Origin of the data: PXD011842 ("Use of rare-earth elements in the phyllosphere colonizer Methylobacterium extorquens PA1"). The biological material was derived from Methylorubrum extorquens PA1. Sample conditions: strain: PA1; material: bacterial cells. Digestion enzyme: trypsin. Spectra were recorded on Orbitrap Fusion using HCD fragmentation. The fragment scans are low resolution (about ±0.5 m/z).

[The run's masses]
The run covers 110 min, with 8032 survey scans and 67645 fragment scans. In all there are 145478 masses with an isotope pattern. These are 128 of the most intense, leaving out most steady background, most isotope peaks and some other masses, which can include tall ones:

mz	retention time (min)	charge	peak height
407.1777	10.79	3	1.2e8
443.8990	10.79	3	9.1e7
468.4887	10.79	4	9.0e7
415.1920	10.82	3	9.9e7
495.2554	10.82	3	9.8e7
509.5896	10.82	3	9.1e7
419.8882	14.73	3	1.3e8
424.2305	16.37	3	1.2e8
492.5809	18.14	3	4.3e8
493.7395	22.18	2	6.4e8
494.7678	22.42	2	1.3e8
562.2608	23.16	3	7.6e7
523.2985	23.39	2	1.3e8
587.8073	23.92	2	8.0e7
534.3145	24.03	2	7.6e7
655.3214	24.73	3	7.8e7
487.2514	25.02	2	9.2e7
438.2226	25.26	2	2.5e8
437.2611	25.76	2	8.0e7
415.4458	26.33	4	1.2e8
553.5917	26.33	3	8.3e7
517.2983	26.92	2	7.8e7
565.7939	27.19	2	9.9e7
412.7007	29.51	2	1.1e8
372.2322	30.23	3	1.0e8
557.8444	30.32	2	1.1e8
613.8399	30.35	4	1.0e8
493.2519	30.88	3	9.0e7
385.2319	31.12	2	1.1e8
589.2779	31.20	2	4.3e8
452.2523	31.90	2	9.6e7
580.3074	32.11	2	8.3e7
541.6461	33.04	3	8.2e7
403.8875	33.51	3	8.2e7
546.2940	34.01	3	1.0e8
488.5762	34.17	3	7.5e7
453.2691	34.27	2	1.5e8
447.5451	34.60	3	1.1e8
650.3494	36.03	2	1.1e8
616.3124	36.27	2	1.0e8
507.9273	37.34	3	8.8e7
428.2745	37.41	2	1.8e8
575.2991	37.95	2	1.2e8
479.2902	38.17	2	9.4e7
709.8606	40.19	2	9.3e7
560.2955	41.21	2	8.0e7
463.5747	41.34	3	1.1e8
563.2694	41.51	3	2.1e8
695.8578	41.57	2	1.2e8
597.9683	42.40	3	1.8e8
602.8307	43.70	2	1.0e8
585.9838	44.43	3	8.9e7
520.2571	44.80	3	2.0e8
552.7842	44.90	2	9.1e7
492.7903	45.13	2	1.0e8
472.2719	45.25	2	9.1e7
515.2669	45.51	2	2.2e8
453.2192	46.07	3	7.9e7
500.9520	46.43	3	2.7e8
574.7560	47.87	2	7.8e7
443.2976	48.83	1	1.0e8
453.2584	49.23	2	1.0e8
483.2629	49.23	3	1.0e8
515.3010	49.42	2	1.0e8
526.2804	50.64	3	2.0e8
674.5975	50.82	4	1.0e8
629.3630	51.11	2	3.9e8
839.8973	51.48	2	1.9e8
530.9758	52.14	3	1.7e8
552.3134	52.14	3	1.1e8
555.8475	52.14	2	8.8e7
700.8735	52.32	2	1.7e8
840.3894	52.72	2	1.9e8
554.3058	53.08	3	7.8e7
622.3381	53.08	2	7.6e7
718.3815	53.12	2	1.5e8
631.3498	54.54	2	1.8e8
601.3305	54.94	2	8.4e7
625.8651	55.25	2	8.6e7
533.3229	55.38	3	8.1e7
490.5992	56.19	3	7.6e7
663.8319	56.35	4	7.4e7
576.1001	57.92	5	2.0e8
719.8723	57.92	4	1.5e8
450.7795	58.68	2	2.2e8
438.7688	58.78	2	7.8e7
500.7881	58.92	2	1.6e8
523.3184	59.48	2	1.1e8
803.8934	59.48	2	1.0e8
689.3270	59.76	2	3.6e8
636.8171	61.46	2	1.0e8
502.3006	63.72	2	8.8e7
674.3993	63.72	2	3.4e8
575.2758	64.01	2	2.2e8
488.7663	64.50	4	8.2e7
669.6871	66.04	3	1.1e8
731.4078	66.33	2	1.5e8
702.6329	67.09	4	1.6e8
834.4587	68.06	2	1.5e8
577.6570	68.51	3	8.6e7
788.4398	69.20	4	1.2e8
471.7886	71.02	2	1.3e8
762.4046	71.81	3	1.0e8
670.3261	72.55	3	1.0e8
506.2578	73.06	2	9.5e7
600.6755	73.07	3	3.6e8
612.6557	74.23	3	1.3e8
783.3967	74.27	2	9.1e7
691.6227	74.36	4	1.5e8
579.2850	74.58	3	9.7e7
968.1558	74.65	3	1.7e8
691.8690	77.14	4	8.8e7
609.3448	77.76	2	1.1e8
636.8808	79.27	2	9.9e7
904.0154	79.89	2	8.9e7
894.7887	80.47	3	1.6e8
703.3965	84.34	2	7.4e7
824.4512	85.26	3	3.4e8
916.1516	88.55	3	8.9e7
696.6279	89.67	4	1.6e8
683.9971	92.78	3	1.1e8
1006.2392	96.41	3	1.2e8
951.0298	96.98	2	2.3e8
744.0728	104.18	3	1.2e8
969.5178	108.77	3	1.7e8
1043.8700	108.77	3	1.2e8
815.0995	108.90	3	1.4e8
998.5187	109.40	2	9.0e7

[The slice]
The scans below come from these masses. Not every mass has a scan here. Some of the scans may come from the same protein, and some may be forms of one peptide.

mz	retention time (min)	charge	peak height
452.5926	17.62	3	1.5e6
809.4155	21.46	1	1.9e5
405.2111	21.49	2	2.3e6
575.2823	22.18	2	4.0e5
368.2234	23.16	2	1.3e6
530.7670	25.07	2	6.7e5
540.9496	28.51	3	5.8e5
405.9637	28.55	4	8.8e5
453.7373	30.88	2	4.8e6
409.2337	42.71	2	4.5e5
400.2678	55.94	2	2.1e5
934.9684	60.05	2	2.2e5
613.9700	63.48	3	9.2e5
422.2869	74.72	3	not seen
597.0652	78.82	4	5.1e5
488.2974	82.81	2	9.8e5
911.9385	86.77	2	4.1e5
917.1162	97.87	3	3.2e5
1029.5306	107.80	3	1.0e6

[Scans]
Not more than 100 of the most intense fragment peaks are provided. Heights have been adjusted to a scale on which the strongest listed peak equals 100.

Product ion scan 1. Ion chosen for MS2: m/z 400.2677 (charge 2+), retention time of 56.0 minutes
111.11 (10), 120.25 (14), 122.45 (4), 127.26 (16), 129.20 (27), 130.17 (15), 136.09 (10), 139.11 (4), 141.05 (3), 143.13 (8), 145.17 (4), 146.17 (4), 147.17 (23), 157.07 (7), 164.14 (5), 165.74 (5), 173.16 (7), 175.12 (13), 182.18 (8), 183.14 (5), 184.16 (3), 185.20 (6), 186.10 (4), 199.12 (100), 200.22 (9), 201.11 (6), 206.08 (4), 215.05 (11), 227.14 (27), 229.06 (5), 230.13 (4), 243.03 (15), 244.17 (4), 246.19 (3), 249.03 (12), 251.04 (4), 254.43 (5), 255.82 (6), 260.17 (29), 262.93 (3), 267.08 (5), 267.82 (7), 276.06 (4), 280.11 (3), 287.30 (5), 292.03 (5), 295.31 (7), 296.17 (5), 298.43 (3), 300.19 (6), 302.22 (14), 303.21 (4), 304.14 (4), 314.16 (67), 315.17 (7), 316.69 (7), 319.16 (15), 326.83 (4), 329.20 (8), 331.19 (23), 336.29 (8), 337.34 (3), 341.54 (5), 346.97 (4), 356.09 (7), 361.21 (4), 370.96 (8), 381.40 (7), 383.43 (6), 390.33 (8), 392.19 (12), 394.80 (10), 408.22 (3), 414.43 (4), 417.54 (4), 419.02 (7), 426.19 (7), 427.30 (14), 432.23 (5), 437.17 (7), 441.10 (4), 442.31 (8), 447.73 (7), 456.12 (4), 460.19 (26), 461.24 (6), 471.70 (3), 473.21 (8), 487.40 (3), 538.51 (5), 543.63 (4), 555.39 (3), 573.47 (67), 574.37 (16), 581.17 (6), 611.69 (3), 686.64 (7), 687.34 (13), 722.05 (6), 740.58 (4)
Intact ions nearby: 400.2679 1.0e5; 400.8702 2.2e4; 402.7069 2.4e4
Annotated peaks: y1 (147.17) | a2 (199.12) | b2 (227.14) | y2 (260.17) | y3-NH3 (314.16) | y3 (331.19) | y4 (460.19) | y4 isotope (461.24) | y5 (573.47) | y5 isotope (574.37)
Rank 1: LLIEALK 99%
Source protein: N-formylglutamate amidohydrolase (KEC54_15445, A0AAX3W927, Methylorubrum extorquens)

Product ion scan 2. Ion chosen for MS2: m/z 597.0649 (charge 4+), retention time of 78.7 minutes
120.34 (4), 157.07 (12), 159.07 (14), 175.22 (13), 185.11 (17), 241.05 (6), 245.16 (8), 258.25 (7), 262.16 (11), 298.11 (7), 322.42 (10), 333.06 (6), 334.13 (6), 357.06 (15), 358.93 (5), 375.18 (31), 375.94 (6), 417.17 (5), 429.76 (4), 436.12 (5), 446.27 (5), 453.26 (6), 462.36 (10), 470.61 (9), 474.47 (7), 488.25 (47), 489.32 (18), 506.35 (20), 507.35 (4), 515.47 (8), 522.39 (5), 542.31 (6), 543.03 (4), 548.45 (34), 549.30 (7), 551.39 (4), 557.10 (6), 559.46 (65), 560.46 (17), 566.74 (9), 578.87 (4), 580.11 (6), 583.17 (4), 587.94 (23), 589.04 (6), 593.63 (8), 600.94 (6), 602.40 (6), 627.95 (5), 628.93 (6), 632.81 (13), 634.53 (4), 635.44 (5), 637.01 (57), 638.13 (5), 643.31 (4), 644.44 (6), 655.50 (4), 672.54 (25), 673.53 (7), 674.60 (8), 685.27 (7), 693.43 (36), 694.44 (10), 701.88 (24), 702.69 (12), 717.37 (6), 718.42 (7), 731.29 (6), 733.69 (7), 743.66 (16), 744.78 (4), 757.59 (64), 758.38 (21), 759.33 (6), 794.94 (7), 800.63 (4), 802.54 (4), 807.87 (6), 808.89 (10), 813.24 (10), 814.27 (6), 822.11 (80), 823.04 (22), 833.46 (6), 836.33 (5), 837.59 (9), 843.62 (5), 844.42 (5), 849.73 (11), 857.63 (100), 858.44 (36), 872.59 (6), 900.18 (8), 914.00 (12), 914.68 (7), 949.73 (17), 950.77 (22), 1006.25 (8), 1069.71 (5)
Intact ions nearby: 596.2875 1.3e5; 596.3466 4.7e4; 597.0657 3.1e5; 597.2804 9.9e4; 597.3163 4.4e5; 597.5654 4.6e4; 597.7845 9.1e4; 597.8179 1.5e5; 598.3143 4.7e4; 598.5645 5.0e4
Annotated peaks: y1 (175.22) | y2-NH3 or y4++ (245.16) | y2 (262.16) | y3 (375.18) | y4 (488.25) | y4 isotope (489.32) | y5 (559.46) | y5 isotope (560.46) | b11++ (637.01) | y6 (672.54) | y6 isotope (673.53) | b12++ (693.43) | y7 or y14++ (743.66) | b13++ (757.59) | b15++ (857.63) | y8 (872.59) | b16++ (914.00) | b17++ (949.73) | b18++ (1006.25)
Rank 1: TLEREDRAEGDLQQ(+0.98)ALAILSR 60%; TLEREDRAEGDLQ(+0.98)QALAILSR 35%
These differ only in where the modification sits.
Source protein: Octaprenyl diphosphate synthase (KEC54_17230, A0AAX3WCA5, Methylorubrum extorquens)

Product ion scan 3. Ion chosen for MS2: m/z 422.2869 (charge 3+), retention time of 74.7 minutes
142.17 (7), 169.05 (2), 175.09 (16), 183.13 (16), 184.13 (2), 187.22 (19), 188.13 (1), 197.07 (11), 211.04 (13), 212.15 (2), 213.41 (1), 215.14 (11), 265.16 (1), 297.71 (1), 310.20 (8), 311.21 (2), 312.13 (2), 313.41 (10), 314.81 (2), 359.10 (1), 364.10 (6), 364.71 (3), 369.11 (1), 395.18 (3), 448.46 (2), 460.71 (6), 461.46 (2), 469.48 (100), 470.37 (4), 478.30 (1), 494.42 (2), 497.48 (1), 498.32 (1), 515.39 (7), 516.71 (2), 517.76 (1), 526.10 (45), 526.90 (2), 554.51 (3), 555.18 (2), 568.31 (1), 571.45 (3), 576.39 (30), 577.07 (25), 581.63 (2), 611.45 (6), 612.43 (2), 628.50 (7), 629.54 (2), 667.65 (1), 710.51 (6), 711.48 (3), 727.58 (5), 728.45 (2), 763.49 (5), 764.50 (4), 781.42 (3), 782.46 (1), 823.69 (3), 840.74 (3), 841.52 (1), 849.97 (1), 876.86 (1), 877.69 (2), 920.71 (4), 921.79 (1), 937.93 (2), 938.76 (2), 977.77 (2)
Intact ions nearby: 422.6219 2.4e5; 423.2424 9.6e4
Annotated peaks: y1 (175.09) | a2 (187.22) | b2-H2O (197.07) | b2 (215.14) | y8+++ (313.41) | y8++ (469.48) | y4 (515.39) | y9++ (526.10) | y10++ (576.39) | y5-NH3 (611.45) | y5-NH3 isotope (612.43) | y5 (628.50) | y5 isotope (629.54) | y6-NH3 (710.51) | y6-NH3 isotope (711.48) | y6 (727.58) | y6 isotope (728.45) | y7 (840.74)
Rank 1: ITLPIVLALRR 99%
Source protein: Octaprenyl diphosphate synthase (KEC54_17230, A0AAX3WCA5, Methylorubrum extorquens)

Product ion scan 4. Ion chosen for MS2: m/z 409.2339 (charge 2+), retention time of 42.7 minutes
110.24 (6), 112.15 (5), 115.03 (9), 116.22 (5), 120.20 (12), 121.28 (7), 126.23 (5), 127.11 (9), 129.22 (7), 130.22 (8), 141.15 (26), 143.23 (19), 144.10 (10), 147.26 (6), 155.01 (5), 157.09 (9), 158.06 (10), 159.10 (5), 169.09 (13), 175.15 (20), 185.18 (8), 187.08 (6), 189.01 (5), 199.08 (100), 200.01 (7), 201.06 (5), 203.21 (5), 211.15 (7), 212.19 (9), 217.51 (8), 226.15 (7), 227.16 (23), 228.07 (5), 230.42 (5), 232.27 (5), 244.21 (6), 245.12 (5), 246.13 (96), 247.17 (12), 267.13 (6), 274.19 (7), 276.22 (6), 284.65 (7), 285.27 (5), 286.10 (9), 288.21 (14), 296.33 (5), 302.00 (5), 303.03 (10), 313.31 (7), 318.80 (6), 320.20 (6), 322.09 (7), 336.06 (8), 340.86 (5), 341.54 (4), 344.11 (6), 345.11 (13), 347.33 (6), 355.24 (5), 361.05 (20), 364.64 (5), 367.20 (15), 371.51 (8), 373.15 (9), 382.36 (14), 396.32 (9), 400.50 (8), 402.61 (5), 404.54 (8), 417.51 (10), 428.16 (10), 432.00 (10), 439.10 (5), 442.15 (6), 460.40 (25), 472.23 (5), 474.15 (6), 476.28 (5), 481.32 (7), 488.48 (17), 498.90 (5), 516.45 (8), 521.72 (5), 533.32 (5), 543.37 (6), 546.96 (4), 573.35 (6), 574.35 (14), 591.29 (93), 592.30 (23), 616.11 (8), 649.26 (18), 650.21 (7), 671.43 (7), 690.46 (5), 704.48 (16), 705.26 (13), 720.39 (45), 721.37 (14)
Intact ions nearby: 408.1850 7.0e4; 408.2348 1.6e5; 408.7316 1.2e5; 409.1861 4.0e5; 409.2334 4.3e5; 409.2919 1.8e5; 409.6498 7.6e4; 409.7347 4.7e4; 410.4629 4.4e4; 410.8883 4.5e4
Annotated peaks: y1-H2O (157.09) | y1-NH3 (158.06) | y1 (175.15) | a2 (199.08) | b2 (227.16) | y2 (246.13) | y3 (361.05) | p-H2O++ (400.50) | y5 (591.29) | y5 isotope (592.30) | y6 (704.48)
Rank 1: LLMVDAR 99%
Source protein: Molybdopterin-synthase adenylyltransferase (BK022_23355, A0A1S1NVW4, Methylorubrum extorquens)

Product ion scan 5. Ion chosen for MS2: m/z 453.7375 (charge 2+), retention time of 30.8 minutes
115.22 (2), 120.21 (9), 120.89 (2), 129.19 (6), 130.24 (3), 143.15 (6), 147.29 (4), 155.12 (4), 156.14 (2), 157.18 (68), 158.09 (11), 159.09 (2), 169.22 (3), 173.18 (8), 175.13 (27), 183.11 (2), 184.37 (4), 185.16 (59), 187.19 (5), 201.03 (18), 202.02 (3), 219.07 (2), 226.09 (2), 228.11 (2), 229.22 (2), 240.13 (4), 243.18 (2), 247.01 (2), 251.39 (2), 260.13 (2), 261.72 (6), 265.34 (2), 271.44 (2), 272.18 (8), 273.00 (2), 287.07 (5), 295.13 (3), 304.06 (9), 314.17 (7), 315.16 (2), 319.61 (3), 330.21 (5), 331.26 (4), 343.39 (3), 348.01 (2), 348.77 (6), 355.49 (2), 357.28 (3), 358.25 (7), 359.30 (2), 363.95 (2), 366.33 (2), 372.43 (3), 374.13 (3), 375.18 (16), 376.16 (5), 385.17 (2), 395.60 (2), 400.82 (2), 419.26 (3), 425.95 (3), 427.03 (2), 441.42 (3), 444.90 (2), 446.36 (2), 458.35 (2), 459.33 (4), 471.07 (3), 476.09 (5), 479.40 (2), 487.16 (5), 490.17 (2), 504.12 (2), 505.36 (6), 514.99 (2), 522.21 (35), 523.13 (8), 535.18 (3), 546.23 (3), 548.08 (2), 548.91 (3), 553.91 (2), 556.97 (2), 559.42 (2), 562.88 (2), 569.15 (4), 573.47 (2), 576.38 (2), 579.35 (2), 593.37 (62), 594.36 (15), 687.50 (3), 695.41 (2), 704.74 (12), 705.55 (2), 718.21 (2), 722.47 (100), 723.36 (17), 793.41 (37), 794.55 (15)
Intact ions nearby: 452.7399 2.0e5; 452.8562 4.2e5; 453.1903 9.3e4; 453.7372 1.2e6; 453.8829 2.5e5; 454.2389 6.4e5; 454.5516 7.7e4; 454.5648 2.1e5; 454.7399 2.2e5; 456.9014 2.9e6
Annotated peaks: imm. F (120.21) | a2 (157.18) | y1 (175.13) | b2 (185.16) | y2 (304.06) | b3 (314.17) | y3 (375.18) | y3 isotope (376.16) | b4 (385.17) | y4 (522.21) | y4 isotope (523.13) | y5 (593.37) | y5 isotope (594.36) | y6 (722.47) | y6 isotope (723.36) | y7 (793.41) | y7 isotope (794.55)
Rank 1: IAEAFAER 99%
Source protein: Methionine synthase (metH, A0AAX3WM97, Methylorubrum extorquens)

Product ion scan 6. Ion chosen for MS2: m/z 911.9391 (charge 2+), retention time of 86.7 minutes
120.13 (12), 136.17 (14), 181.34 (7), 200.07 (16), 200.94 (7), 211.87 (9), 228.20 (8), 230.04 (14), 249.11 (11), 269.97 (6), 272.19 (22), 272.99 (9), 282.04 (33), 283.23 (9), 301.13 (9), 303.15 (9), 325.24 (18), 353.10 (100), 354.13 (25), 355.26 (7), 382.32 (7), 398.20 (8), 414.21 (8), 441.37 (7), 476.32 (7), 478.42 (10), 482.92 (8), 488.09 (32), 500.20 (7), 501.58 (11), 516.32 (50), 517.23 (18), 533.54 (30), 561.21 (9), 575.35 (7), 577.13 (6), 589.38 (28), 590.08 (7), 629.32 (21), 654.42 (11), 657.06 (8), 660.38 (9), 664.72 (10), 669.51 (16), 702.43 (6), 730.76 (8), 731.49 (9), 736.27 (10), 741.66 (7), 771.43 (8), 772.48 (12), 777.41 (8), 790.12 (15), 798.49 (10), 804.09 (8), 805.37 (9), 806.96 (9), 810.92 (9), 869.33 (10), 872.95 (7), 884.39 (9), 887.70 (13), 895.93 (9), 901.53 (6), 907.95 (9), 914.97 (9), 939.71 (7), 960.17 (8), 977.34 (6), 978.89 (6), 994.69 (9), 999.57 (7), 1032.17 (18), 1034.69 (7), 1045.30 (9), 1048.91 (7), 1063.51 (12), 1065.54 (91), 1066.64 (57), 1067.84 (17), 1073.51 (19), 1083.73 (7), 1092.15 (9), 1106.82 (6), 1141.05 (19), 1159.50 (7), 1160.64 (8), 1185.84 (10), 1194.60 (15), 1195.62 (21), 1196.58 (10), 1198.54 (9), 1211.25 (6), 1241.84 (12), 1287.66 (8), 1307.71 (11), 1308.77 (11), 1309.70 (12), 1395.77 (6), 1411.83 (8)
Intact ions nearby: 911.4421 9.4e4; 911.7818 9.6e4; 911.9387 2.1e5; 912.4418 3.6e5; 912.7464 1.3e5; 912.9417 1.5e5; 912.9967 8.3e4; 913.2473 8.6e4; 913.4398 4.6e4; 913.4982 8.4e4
Annotated peaks: imm. F (120.13) | imm. Y (136.17) | b3 (282.04) | y2 (303.15) | a4 (325.24) | b4 (353.10) | b4 isotope (354.13) | y3-H2O (414.21) | b5 (516.32) | b5 isotope (517.23) | y8++ (533.54) | y4 (561.21) | b6 (629.32) | y10++ (654.42) | y12++ (771.43) | y8 (1065.54) | y8 isotope (1066.64) | y9 (1194.60) | y10 (1307.71) | y10 isotope (1308.77)
Rank 1: (-17.03)-QAVAYLEPFMEEEKR 99%
Source protein: Methionine synthase (metH, A0AAX3WM97, Methylorubrum extorquens)

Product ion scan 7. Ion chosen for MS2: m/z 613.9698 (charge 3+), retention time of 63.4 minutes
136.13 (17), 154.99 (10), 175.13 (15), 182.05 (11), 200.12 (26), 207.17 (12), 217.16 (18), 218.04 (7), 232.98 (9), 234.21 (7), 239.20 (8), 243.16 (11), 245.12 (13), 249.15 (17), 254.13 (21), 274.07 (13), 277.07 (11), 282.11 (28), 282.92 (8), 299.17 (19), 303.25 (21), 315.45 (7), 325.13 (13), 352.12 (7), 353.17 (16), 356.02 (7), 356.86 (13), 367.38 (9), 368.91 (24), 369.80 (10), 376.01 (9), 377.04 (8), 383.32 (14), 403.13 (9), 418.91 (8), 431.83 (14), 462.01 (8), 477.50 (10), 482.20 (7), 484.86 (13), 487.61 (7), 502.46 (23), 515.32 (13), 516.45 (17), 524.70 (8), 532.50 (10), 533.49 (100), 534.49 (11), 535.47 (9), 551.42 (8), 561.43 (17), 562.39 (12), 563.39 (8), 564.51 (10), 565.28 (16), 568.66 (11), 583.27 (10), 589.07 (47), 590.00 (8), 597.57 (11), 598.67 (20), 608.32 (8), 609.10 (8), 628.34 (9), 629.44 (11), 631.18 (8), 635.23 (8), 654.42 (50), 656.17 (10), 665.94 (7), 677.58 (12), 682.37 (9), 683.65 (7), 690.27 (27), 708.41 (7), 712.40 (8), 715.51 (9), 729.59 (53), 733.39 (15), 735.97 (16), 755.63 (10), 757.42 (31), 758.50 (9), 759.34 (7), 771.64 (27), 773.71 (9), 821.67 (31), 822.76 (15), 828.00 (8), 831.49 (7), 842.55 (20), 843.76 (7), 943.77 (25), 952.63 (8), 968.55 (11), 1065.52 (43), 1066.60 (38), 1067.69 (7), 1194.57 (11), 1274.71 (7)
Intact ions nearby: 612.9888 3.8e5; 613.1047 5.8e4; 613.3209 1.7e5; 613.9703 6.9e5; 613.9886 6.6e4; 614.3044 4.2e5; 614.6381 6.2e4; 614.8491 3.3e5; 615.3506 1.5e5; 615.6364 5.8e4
Relative to scan 6, this peptide measures about 17.02 Da heavier. Recurring here: scan 6's y2, y4, y8, y8++, y9, y10++ and y12++. Moved by the same mass: scan 6's b3 to 299.17.
Annotated peaks: imm. Y (136.13) | y1 (175.13) | b2-H2O (182.05) | b2 (200.12) | b3-NH3 (282.11) | b3 (299.17) | y2 (303.25) | b4-H2O (352.12) | b4-NH3 (353.17) | y8+++ (356.02) | y7++ (484.86) | b5-H2O (515.32) | y8++ (533.49) | y4 (561.43) | y9-H2O++ (589.07) | p-H2O+++ (608.32) | b6-H2O (628.34) | b6-NH3 (629.44) | y10++ (654.42) | y5 (690.27) | y11++ (735.97) | b7-H2O (757.42) | b7-H2O isotope (758.50) | y12++ (771.64) | y7 (968.55) | y8 (1065.52) | y9 (1194.57)
Rank 1: QAVAYLEPFMEEEKR 99%
Source protein: Methionine synthase (metH, A0AAX3WM97, Methylorubrum extorquens)

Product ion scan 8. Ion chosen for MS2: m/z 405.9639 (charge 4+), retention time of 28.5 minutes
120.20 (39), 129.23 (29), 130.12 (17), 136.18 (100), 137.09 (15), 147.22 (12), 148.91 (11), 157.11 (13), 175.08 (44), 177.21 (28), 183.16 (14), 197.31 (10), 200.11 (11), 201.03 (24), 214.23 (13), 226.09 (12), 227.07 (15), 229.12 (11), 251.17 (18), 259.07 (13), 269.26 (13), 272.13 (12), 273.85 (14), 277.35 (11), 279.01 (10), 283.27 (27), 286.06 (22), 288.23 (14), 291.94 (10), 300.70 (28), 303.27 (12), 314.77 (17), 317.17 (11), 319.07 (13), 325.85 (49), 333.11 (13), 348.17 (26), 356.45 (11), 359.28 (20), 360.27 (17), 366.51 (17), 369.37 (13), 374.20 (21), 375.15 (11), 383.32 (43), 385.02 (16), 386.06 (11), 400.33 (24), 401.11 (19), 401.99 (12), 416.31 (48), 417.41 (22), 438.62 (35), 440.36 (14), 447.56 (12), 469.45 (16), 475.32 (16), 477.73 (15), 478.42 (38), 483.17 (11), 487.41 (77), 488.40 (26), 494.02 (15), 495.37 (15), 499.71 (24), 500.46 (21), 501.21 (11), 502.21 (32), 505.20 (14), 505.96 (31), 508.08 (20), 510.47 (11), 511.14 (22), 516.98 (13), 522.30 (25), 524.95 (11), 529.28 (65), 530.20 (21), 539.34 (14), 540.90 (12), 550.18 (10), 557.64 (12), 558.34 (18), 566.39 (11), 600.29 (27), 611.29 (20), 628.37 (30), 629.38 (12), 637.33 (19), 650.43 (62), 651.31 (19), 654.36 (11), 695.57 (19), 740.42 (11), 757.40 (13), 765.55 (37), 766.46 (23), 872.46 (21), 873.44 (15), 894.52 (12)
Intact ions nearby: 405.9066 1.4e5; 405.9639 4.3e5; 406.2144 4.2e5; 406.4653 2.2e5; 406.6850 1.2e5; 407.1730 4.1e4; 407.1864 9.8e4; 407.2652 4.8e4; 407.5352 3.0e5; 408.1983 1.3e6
Annotated peaks: imm. Y (136.18) | y1 (147.22) | b2 (229.12) | y2 (303.27) | y5++ (325.85) | y6++ (383.32) | y3 (416.31) | y4 (487.41) | y4 isotope (488.40) | b5-NH3 (611.29) | b5 (628.37) | b5 isotope (629.38) | y5 (650.43) | y5 isotope (651.31) | y6 (765.55) | y6 isotope (766.46) | y7 (894.52)
Rank 1: VERDQVEDYALRK 99%
Source protein: Methionine synthase (metH, A0AAX3WM97, Methylorubrum extorquens)

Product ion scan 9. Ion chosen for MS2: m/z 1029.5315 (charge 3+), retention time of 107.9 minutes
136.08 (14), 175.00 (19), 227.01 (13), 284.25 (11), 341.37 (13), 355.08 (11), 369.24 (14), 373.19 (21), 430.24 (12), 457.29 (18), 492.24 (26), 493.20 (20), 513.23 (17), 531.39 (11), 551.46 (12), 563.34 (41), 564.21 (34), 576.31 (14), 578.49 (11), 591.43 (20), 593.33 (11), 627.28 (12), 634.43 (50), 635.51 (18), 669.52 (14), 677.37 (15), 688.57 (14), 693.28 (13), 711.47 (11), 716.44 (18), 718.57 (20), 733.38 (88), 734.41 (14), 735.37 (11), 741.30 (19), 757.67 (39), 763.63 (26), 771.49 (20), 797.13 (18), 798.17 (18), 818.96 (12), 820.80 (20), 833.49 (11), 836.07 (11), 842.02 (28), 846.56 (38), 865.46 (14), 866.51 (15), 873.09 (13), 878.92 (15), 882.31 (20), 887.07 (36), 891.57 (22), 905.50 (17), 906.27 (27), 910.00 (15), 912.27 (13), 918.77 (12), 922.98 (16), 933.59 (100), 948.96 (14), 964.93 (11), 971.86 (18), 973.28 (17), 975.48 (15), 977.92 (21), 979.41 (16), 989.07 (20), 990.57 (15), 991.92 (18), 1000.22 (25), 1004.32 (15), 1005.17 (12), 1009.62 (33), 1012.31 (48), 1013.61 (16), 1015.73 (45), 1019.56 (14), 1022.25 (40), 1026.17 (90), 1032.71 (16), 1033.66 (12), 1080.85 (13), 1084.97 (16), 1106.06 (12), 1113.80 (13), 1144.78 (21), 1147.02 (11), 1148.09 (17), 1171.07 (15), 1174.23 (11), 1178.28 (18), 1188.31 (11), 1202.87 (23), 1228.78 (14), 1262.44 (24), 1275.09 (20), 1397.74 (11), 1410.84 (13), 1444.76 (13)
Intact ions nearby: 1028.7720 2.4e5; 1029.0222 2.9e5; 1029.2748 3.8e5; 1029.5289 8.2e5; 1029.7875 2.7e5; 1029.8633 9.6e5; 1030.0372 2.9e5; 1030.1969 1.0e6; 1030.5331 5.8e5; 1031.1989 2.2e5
Annotated peaks: y1 (175.00) | y4 (492.24) | b6-H2O (551.46) | y5 (563.34) | y6 (634.43) | y6 isotope (635.51) | y7-NH3 (716.44) | y7 (733.38) | y7 isotope (734.41) | b15++ (763.63) | y8 (846.56) | y9 (933.59) | b10-NH3 (1009.62) | y20-H2O++ (1022.25) | y10 (1032.71) | y10 isotope (1033.66) | b11 (1113.80) | b12 (1228.78)
Rank 1: GVVVTLDEGRSDPEASLTDLVSLVAAGMER 90%
Source protein: Octaprenyl diphosphate synthase (KEC54_17230, A0AAX3WCA5, Methylorubrum extorquens)

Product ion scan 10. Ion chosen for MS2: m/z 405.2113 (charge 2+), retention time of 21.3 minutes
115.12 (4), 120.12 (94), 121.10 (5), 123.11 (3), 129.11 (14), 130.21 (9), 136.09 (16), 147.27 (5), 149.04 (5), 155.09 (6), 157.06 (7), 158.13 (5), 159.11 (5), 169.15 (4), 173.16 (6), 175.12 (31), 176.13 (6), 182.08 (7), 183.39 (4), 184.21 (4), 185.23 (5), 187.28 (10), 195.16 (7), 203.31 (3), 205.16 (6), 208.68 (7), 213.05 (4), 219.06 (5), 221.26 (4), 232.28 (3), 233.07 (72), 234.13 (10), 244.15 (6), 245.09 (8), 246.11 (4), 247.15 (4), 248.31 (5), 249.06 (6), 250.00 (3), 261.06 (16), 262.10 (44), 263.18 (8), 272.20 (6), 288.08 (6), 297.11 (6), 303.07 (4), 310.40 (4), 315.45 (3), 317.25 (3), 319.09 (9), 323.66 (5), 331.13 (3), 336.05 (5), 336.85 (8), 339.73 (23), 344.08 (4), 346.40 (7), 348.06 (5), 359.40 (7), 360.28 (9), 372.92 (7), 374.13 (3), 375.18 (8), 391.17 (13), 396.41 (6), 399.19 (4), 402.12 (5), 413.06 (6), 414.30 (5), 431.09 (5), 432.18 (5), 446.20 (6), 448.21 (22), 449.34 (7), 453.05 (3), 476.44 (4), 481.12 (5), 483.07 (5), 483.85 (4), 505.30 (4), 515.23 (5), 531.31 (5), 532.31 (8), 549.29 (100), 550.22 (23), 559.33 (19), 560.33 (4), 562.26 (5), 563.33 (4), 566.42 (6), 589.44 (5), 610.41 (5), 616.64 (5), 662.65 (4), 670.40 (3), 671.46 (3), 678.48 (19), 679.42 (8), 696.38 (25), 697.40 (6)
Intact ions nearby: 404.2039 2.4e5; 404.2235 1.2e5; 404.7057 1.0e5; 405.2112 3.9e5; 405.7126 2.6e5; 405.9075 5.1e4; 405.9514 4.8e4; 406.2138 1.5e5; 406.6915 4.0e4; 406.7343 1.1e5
Annotated peaks: imm. F (120.12) | y1 (175.12) | a2 (233.07) | y2-NH3 (245.09) | b2 (261.06) | y2 (262.10) | y6-H2O++ (339.73) | y3 (391.17) | y4 (448.21) | y4 isotope (449.34) | y5-NH3 (532.31) | y5 (549.29) | y5 isotope (550.22) | y6 (696.38) | y6 isotope (697.40)
Rank 1: LFTGESR 99%
Source protein: Methionine synthase (metH, A0AAX3WM97, Methylorubrum extorquens)

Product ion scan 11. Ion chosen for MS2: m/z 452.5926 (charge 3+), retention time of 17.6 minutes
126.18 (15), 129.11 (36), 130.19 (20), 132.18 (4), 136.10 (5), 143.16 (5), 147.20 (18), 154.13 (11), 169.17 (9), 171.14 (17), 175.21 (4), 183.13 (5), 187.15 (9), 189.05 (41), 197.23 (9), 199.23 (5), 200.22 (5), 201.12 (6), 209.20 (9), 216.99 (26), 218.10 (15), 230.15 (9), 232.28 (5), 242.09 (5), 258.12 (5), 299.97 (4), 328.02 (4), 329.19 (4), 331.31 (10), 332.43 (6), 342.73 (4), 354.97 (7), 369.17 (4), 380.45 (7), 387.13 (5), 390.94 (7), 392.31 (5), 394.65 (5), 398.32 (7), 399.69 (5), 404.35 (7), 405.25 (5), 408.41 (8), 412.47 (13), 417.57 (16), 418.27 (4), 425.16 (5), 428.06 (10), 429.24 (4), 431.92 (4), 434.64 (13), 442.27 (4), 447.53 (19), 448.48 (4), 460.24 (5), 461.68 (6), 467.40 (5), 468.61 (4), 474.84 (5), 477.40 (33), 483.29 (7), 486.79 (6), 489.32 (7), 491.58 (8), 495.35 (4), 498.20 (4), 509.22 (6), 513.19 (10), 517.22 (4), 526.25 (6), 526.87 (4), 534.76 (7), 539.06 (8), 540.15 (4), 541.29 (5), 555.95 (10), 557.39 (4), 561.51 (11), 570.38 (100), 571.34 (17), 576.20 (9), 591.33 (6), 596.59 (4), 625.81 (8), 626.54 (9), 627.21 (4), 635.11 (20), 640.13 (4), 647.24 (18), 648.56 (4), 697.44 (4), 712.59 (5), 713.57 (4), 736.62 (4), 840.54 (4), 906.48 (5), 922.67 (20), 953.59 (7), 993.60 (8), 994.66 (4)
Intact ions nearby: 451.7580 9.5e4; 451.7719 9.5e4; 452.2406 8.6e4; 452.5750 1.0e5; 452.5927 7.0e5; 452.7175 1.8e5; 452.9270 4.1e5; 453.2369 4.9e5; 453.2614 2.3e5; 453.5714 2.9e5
Annotated peaks: y1-H2O (129.11) | y1 (147.20) | a2 (189.05) | b2 (216.99) | y3 (331.31) | y4 (428.06) | y4 isotope (429.24) | y8++ (477.40) | b9++ or b5-H2O (513.19) | y5 (541.29) | y10++ (570.38) | y11++ (635.11) | y6 (697.44) | y8 (953.59)
Rank 1: SEADKQRLPLAK 99%
Source protein: Methionine synthase (metH, A0AAX3WM97, Methylorubrum extorquens)

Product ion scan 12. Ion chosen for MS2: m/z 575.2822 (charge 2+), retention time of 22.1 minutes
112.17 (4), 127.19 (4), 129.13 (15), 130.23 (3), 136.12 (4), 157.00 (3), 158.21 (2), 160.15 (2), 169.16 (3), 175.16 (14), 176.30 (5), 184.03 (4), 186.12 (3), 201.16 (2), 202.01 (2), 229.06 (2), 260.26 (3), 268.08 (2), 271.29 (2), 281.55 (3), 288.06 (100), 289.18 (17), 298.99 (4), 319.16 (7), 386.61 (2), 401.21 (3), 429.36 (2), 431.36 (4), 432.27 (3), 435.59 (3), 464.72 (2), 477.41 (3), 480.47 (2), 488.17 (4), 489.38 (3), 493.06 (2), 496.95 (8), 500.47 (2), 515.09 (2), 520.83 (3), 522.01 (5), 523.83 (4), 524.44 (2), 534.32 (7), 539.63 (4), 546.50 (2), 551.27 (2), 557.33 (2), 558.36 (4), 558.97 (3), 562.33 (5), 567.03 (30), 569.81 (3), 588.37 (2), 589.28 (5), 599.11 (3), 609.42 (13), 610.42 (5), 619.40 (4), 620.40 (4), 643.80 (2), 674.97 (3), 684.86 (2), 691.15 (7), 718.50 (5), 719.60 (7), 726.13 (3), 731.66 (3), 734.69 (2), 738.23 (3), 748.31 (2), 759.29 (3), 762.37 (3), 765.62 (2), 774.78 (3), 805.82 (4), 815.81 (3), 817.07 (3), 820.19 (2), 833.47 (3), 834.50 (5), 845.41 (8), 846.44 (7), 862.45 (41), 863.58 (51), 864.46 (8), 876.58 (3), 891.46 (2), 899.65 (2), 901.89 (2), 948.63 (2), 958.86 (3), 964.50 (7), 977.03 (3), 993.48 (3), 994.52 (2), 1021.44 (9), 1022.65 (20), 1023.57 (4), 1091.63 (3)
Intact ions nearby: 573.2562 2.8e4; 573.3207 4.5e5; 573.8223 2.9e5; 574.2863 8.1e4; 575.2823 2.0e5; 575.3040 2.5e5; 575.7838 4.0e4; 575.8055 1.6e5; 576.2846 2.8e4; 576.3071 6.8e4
Annotated peaks: b2-NH3 (169.16) | y1 (175.16) | b2 (186.12) | b4 (432.27) | p-NH3++ (567.03) | y5 (619.40) | y6 (718.50) | y7 (833.47) | y8 (964.50) | y9 (1021.44)
Rank 1: KGMDVSEVER 99%
Source protein: Methionine synthase (metH, A0AAX3WM97, Methylorubrum extorquens)

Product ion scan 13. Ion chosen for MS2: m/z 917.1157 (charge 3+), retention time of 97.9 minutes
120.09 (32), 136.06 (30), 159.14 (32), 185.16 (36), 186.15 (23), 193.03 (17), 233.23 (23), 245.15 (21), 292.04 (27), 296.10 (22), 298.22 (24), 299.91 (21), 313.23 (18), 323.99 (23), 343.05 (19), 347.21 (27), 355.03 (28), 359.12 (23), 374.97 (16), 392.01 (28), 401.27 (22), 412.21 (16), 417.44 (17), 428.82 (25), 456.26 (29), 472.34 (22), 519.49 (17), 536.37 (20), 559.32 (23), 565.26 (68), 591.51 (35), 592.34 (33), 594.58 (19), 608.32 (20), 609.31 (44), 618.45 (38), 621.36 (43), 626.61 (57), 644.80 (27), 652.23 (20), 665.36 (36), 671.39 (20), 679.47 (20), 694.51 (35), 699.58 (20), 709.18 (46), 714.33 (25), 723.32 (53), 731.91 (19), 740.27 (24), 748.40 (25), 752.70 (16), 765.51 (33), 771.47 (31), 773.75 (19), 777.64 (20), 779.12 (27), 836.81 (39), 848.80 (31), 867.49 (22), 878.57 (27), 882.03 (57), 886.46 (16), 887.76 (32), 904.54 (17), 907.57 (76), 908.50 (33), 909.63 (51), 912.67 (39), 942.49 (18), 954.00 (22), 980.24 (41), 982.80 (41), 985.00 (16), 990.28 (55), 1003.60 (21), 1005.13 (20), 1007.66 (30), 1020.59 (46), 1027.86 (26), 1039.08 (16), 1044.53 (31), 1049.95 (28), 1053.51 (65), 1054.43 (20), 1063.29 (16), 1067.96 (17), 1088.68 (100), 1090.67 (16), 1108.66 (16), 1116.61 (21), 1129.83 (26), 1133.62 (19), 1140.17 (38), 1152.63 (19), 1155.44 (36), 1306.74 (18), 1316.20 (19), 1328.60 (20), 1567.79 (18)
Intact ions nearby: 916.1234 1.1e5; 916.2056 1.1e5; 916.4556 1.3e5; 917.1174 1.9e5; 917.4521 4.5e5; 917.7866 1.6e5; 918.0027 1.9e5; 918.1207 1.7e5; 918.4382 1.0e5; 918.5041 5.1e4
Annotated peaks: imm. F (120.09) | imm. Y (136.06) | y3 (347.21) | y5 (608.32) | b6 (626.61) | y6 or b7 (723.32) | b16++ (848.80) | y8 (867.49) | b9 (907.57) | b9 isotope (908.50) | b10-NH3 (1003.60) | b20-H2O++ or y19-H2O++ (1005.13) | b10 (1020.59) | y10 (1053.51) | y10 isotope (1054.43) | y11 (1152.63) | y22++ (1155.44)
Rank 1: LTPENAPALLADYDLVADGSDNFATR 90%
Source protein: Molybdopterin-synthase adenylyltransferase (BK022_23355, A0A1S1NVW4, Methylorubrum extorquens)

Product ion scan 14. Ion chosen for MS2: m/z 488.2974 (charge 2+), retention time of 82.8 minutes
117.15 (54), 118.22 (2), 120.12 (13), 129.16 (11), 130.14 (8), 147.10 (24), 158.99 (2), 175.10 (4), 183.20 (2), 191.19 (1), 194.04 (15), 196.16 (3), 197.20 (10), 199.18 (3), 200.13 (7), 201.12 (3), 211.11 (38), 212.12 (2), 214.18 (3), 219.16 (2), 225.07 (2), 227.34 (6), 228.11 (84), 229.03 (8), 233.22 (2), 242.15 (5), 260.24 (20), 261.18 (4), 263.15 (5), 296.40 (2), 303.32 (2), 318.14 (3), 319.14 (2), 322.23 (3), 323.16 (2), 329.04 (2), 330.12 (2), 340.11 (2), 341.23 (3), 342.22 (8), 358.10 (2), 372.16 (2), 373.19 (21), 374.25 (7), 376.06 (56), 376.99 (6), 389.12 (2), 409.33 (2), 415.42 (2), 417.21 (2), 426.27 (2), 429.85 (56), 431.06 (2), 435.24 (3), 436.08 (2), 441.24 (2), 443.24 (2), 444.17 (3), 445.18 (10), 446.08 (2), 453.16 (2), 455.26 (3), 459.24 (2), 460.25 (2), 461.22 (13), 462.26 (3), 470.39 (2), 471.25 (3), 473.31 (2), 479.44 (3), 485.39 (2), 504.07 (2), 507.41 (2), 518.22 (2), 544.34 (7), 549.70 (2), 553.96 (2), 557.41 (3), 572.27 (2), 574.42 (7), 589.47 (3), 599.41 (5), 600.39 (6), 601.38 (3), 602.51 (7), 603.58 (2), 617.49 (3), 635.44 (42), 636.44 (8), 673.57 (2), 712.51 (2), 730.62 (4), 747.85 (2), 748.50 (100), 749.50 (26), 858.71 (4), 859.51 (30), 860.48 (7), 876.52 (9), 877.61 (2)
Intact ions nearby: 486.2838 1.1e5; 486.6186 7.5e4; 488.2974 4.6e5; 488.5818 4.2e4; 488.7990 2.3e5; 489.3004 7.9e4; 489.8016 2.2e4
Annotated peaks: imm. F (120.12) | y1-H2O (129.16) | y1 (147.10) | a2 (200.13) | b2-NH3 (211.11) | b2 (228.11) | y2-H2O (242.15) | y2 (260.24) | b3 (341.23) | y3 (373.19) | y3 isotope (374.25) | y7-H2O++ (429.85) | y5 (635.44) | y5 isotope (636.44) | y6 (748.50) | y6 isotope (749.50) | y7-NH3 (859.51) | y7-NH3 isotope (860.48) | y7 (876.52) | y7 isotope (877.61)
Rank 1: VQLFDLLK 99%
Source protein: Methionine synthase (metH, A0AAX3WM97, Methylorubrum extorquens)

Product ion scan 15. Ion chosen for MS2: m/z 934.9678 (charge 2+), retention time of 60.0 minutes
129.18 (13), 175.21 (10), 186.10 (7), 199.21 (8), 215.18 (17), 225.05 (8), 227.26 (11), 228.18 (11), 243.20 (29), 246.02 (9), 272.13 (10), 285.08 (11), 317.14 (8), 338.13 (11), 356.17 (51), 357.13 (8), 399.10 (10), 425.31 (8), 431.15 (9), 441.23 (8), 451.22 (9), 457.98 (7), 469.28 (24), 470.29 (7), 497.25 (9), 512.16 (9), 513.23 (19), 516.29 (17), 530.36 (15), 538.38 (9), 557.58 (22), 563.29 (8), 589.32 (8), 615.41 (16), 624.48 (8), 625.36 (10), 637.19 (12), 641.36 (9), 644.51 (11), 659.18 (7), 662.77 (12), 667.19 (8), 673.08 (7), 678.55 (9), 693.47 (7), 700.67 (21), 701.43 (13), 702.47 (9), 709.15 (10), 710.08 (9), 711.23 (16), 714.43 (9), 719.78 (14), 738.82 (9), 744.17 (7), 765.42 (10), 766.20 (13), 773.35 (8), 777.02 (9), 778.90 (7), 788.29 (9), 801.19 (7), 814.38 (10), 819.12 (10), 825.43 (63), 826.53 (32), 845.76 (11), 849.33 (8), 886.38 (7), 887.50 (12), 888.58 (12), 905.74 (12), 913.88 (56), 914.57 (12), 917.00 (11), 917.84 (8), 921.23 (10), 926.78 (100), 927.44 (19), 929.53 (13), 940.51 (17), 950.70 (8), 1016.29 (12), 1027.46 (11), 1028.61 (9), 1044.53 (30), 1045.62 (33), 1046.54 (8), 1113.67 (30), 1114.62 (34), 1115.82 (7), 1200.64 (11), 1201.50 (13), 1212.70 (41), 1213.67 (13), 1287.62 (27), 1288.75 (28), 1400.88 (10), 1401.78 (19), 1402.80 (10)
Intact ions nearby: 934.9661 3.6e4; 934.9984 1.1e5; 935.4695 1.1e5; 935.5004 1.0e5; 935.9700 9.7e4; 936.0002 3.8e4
Annotated peaks: y1 (175.21) | y2 (246.02) | y3 (317.14) | y12++ (641.36) | b7 (814.38) | y8 (825.43) | y8 isotope (826.53) | p-NH3++ (926.78) | b8 (929.53) | y9 (940.51) | b9-NH3 (1027.46) | b9-NH3 isotope (1028.61) | b9 (1044.53)
Rank 1: (+43.01)-GRYPAILDDPEQGPAAR 60%
Source protein: Methionine synthase (metH, A0AAX3WM97, Methylorubrum extorquens), if the peptide is right

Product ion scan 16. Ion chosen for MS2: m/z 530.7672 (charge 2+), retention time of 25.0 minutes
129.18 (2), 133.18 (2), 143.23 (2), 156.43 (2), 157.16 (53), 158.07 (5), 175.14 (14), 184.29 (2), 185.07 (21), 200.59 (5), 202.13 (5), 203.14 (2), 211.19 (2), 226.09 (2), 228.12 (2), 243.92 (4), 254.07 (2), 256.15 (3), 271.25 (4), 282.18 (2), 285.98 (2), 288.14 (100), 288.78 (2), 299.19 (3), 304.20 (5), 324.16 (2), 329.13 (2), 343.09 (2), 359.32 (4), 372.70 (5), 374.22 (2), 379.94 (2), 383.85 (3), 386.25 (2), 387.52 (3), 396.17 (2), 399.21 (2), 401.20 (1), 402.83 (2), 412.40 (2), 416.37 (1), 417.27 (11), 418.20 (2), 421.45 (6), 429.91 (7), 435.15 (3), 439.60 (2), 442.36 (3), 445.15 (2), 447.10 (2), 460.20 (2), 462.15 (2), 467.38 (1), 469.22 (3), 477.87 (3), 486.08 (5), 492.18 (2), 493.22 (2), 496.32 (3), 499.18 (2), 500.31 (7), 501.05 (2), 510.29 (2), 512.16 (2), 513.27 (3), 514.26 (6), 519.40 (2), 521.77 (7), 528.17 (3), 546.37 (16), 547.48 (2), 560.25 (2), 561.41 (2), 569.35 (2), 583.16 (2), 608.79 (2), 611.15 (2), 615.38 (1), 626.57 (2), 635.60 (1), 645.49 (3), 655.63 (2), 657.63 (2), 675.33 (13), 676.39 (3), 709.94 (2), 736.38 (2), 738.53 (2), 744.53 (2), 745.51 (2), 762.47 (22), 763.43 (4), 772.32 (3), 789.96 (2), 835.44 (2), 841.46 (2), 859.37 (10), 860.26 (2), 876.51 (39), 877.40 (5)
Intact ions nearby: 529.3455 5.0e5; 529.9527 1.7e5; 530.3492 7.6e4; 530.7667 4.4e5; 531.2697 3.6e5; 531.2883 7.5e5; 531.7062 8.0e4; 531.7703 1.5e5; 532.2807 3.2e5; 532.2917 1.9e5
Annotated peaks: a2 or y1-H2O (157.16) | y1 (175.14) | b2 (185.07) | a3 (271.25) | b3-NH3 (282.18) | b3 (299.19) | y2 (304.20) | y3 (417.27) | y3 isotope (418.20) | y4 (546.37) | y4 isotope (547.48) | y5 (675.33) | y5 isotope (676.39) | y6 (762.47) | y6 isotope (763.43) | y7-NH3 (859.37) | y7-NH3 isotope (860.26) | y7 (876.51) | y7 isotope (877.40)
Rank 1: ALNSEEIER 99%
Source protein: Molybdopterin-synthase adenylyltransferase (BK022_23355, A0A1S1NVW4, Methylorubrum extorquens)

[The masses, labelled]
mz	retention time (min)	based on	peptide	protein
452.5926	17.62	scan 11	SEADKQRLPLAK	metH
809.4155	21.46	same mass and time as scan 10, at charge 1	LFTGESR	metH
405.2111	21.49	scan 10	LFTGESR	metH
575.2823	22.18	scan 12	KGMDVSEVER	metH
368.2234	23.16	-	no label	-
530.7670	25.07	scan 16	ALNSEEIER	Molybdopterin-synthase adenylyltransferase (A0A1S1NVW4)
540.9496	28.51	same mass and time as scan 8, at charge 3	VERDQVEDYALRK	metH
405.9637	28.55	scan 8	VERDQVEDYALRK	metH
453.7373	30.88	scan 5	IAEAFAER	metH
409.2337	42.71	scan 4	LLMVDAR	Molybdopterin-synthase adenylyltransferase (A0A1S1NVW4)
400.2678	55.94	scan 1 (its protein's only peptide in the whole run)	LLIEALK	N-formylglutamate amidohydrolase (A0AAX3W927) (rests on one peptide)
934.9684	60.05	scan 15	(+43.01)-GRYPAILDDPEQGPAAR (uncertain)	metH, if the peptide is right
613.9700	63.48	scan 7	QAVAYLEPFMEEEKR	metH
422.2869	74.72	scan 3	ITLPIVLALRR	Octaprenyl diphosphate synthase (A0AAX3WCA5)
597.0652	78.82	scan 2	TLEREDRAEGDLQQ(+0.98)ALAILSR (site uncertain)	Octaprenyl diphosphate synthase (A0AAX3WCA5)
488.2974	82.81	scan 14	VQLFDLLK	metH
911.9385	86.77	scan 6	(-17.03)-QAVAYLEPFMEEEKR	metH
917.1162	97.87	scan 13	LTPENAPALLADYDLVADGSDNFATR	Molybdopterin-synthase adenylyltransferase (A0A1S1NVW4)
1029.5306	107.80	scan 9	GVVVTLDEGRSDPEASLTDLVSLVAAGMER	Octaprenyl diphosphate synthase (A0AAX3WCA5)

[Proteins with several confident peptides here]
- Scans 2, 3 and 9: 3 peptides of Octaprenyl diphosphate synthase (KEC54_17230, A0AAX3WCA5, Methylorubrum extorquens). These scans cover residues 2-31, 252-262 and 274-294 of its 340 residues.
- Scans 4, 13 and 16: 3 peptides of Molybdopterin-synthase adenylyltransferase (BK022_23355, A0A1S1NVW4, Methylorubrum extorquens). These scans cover residues 5-13, 112-137 and 233-239 of its 275 residues.
- Scans 5, 6, 7, 8, 10, 11, 12 and 14: 7 peptides of Methionine synthase (metH, A0AAX3WM97, Methylorubrum extorquens). These scans cover residues 733-747, 910-921, 1027-1033, 1110-1117, 1164-1171 and 1210-1231 of its 1250 residues. Scan 15 may belong here too.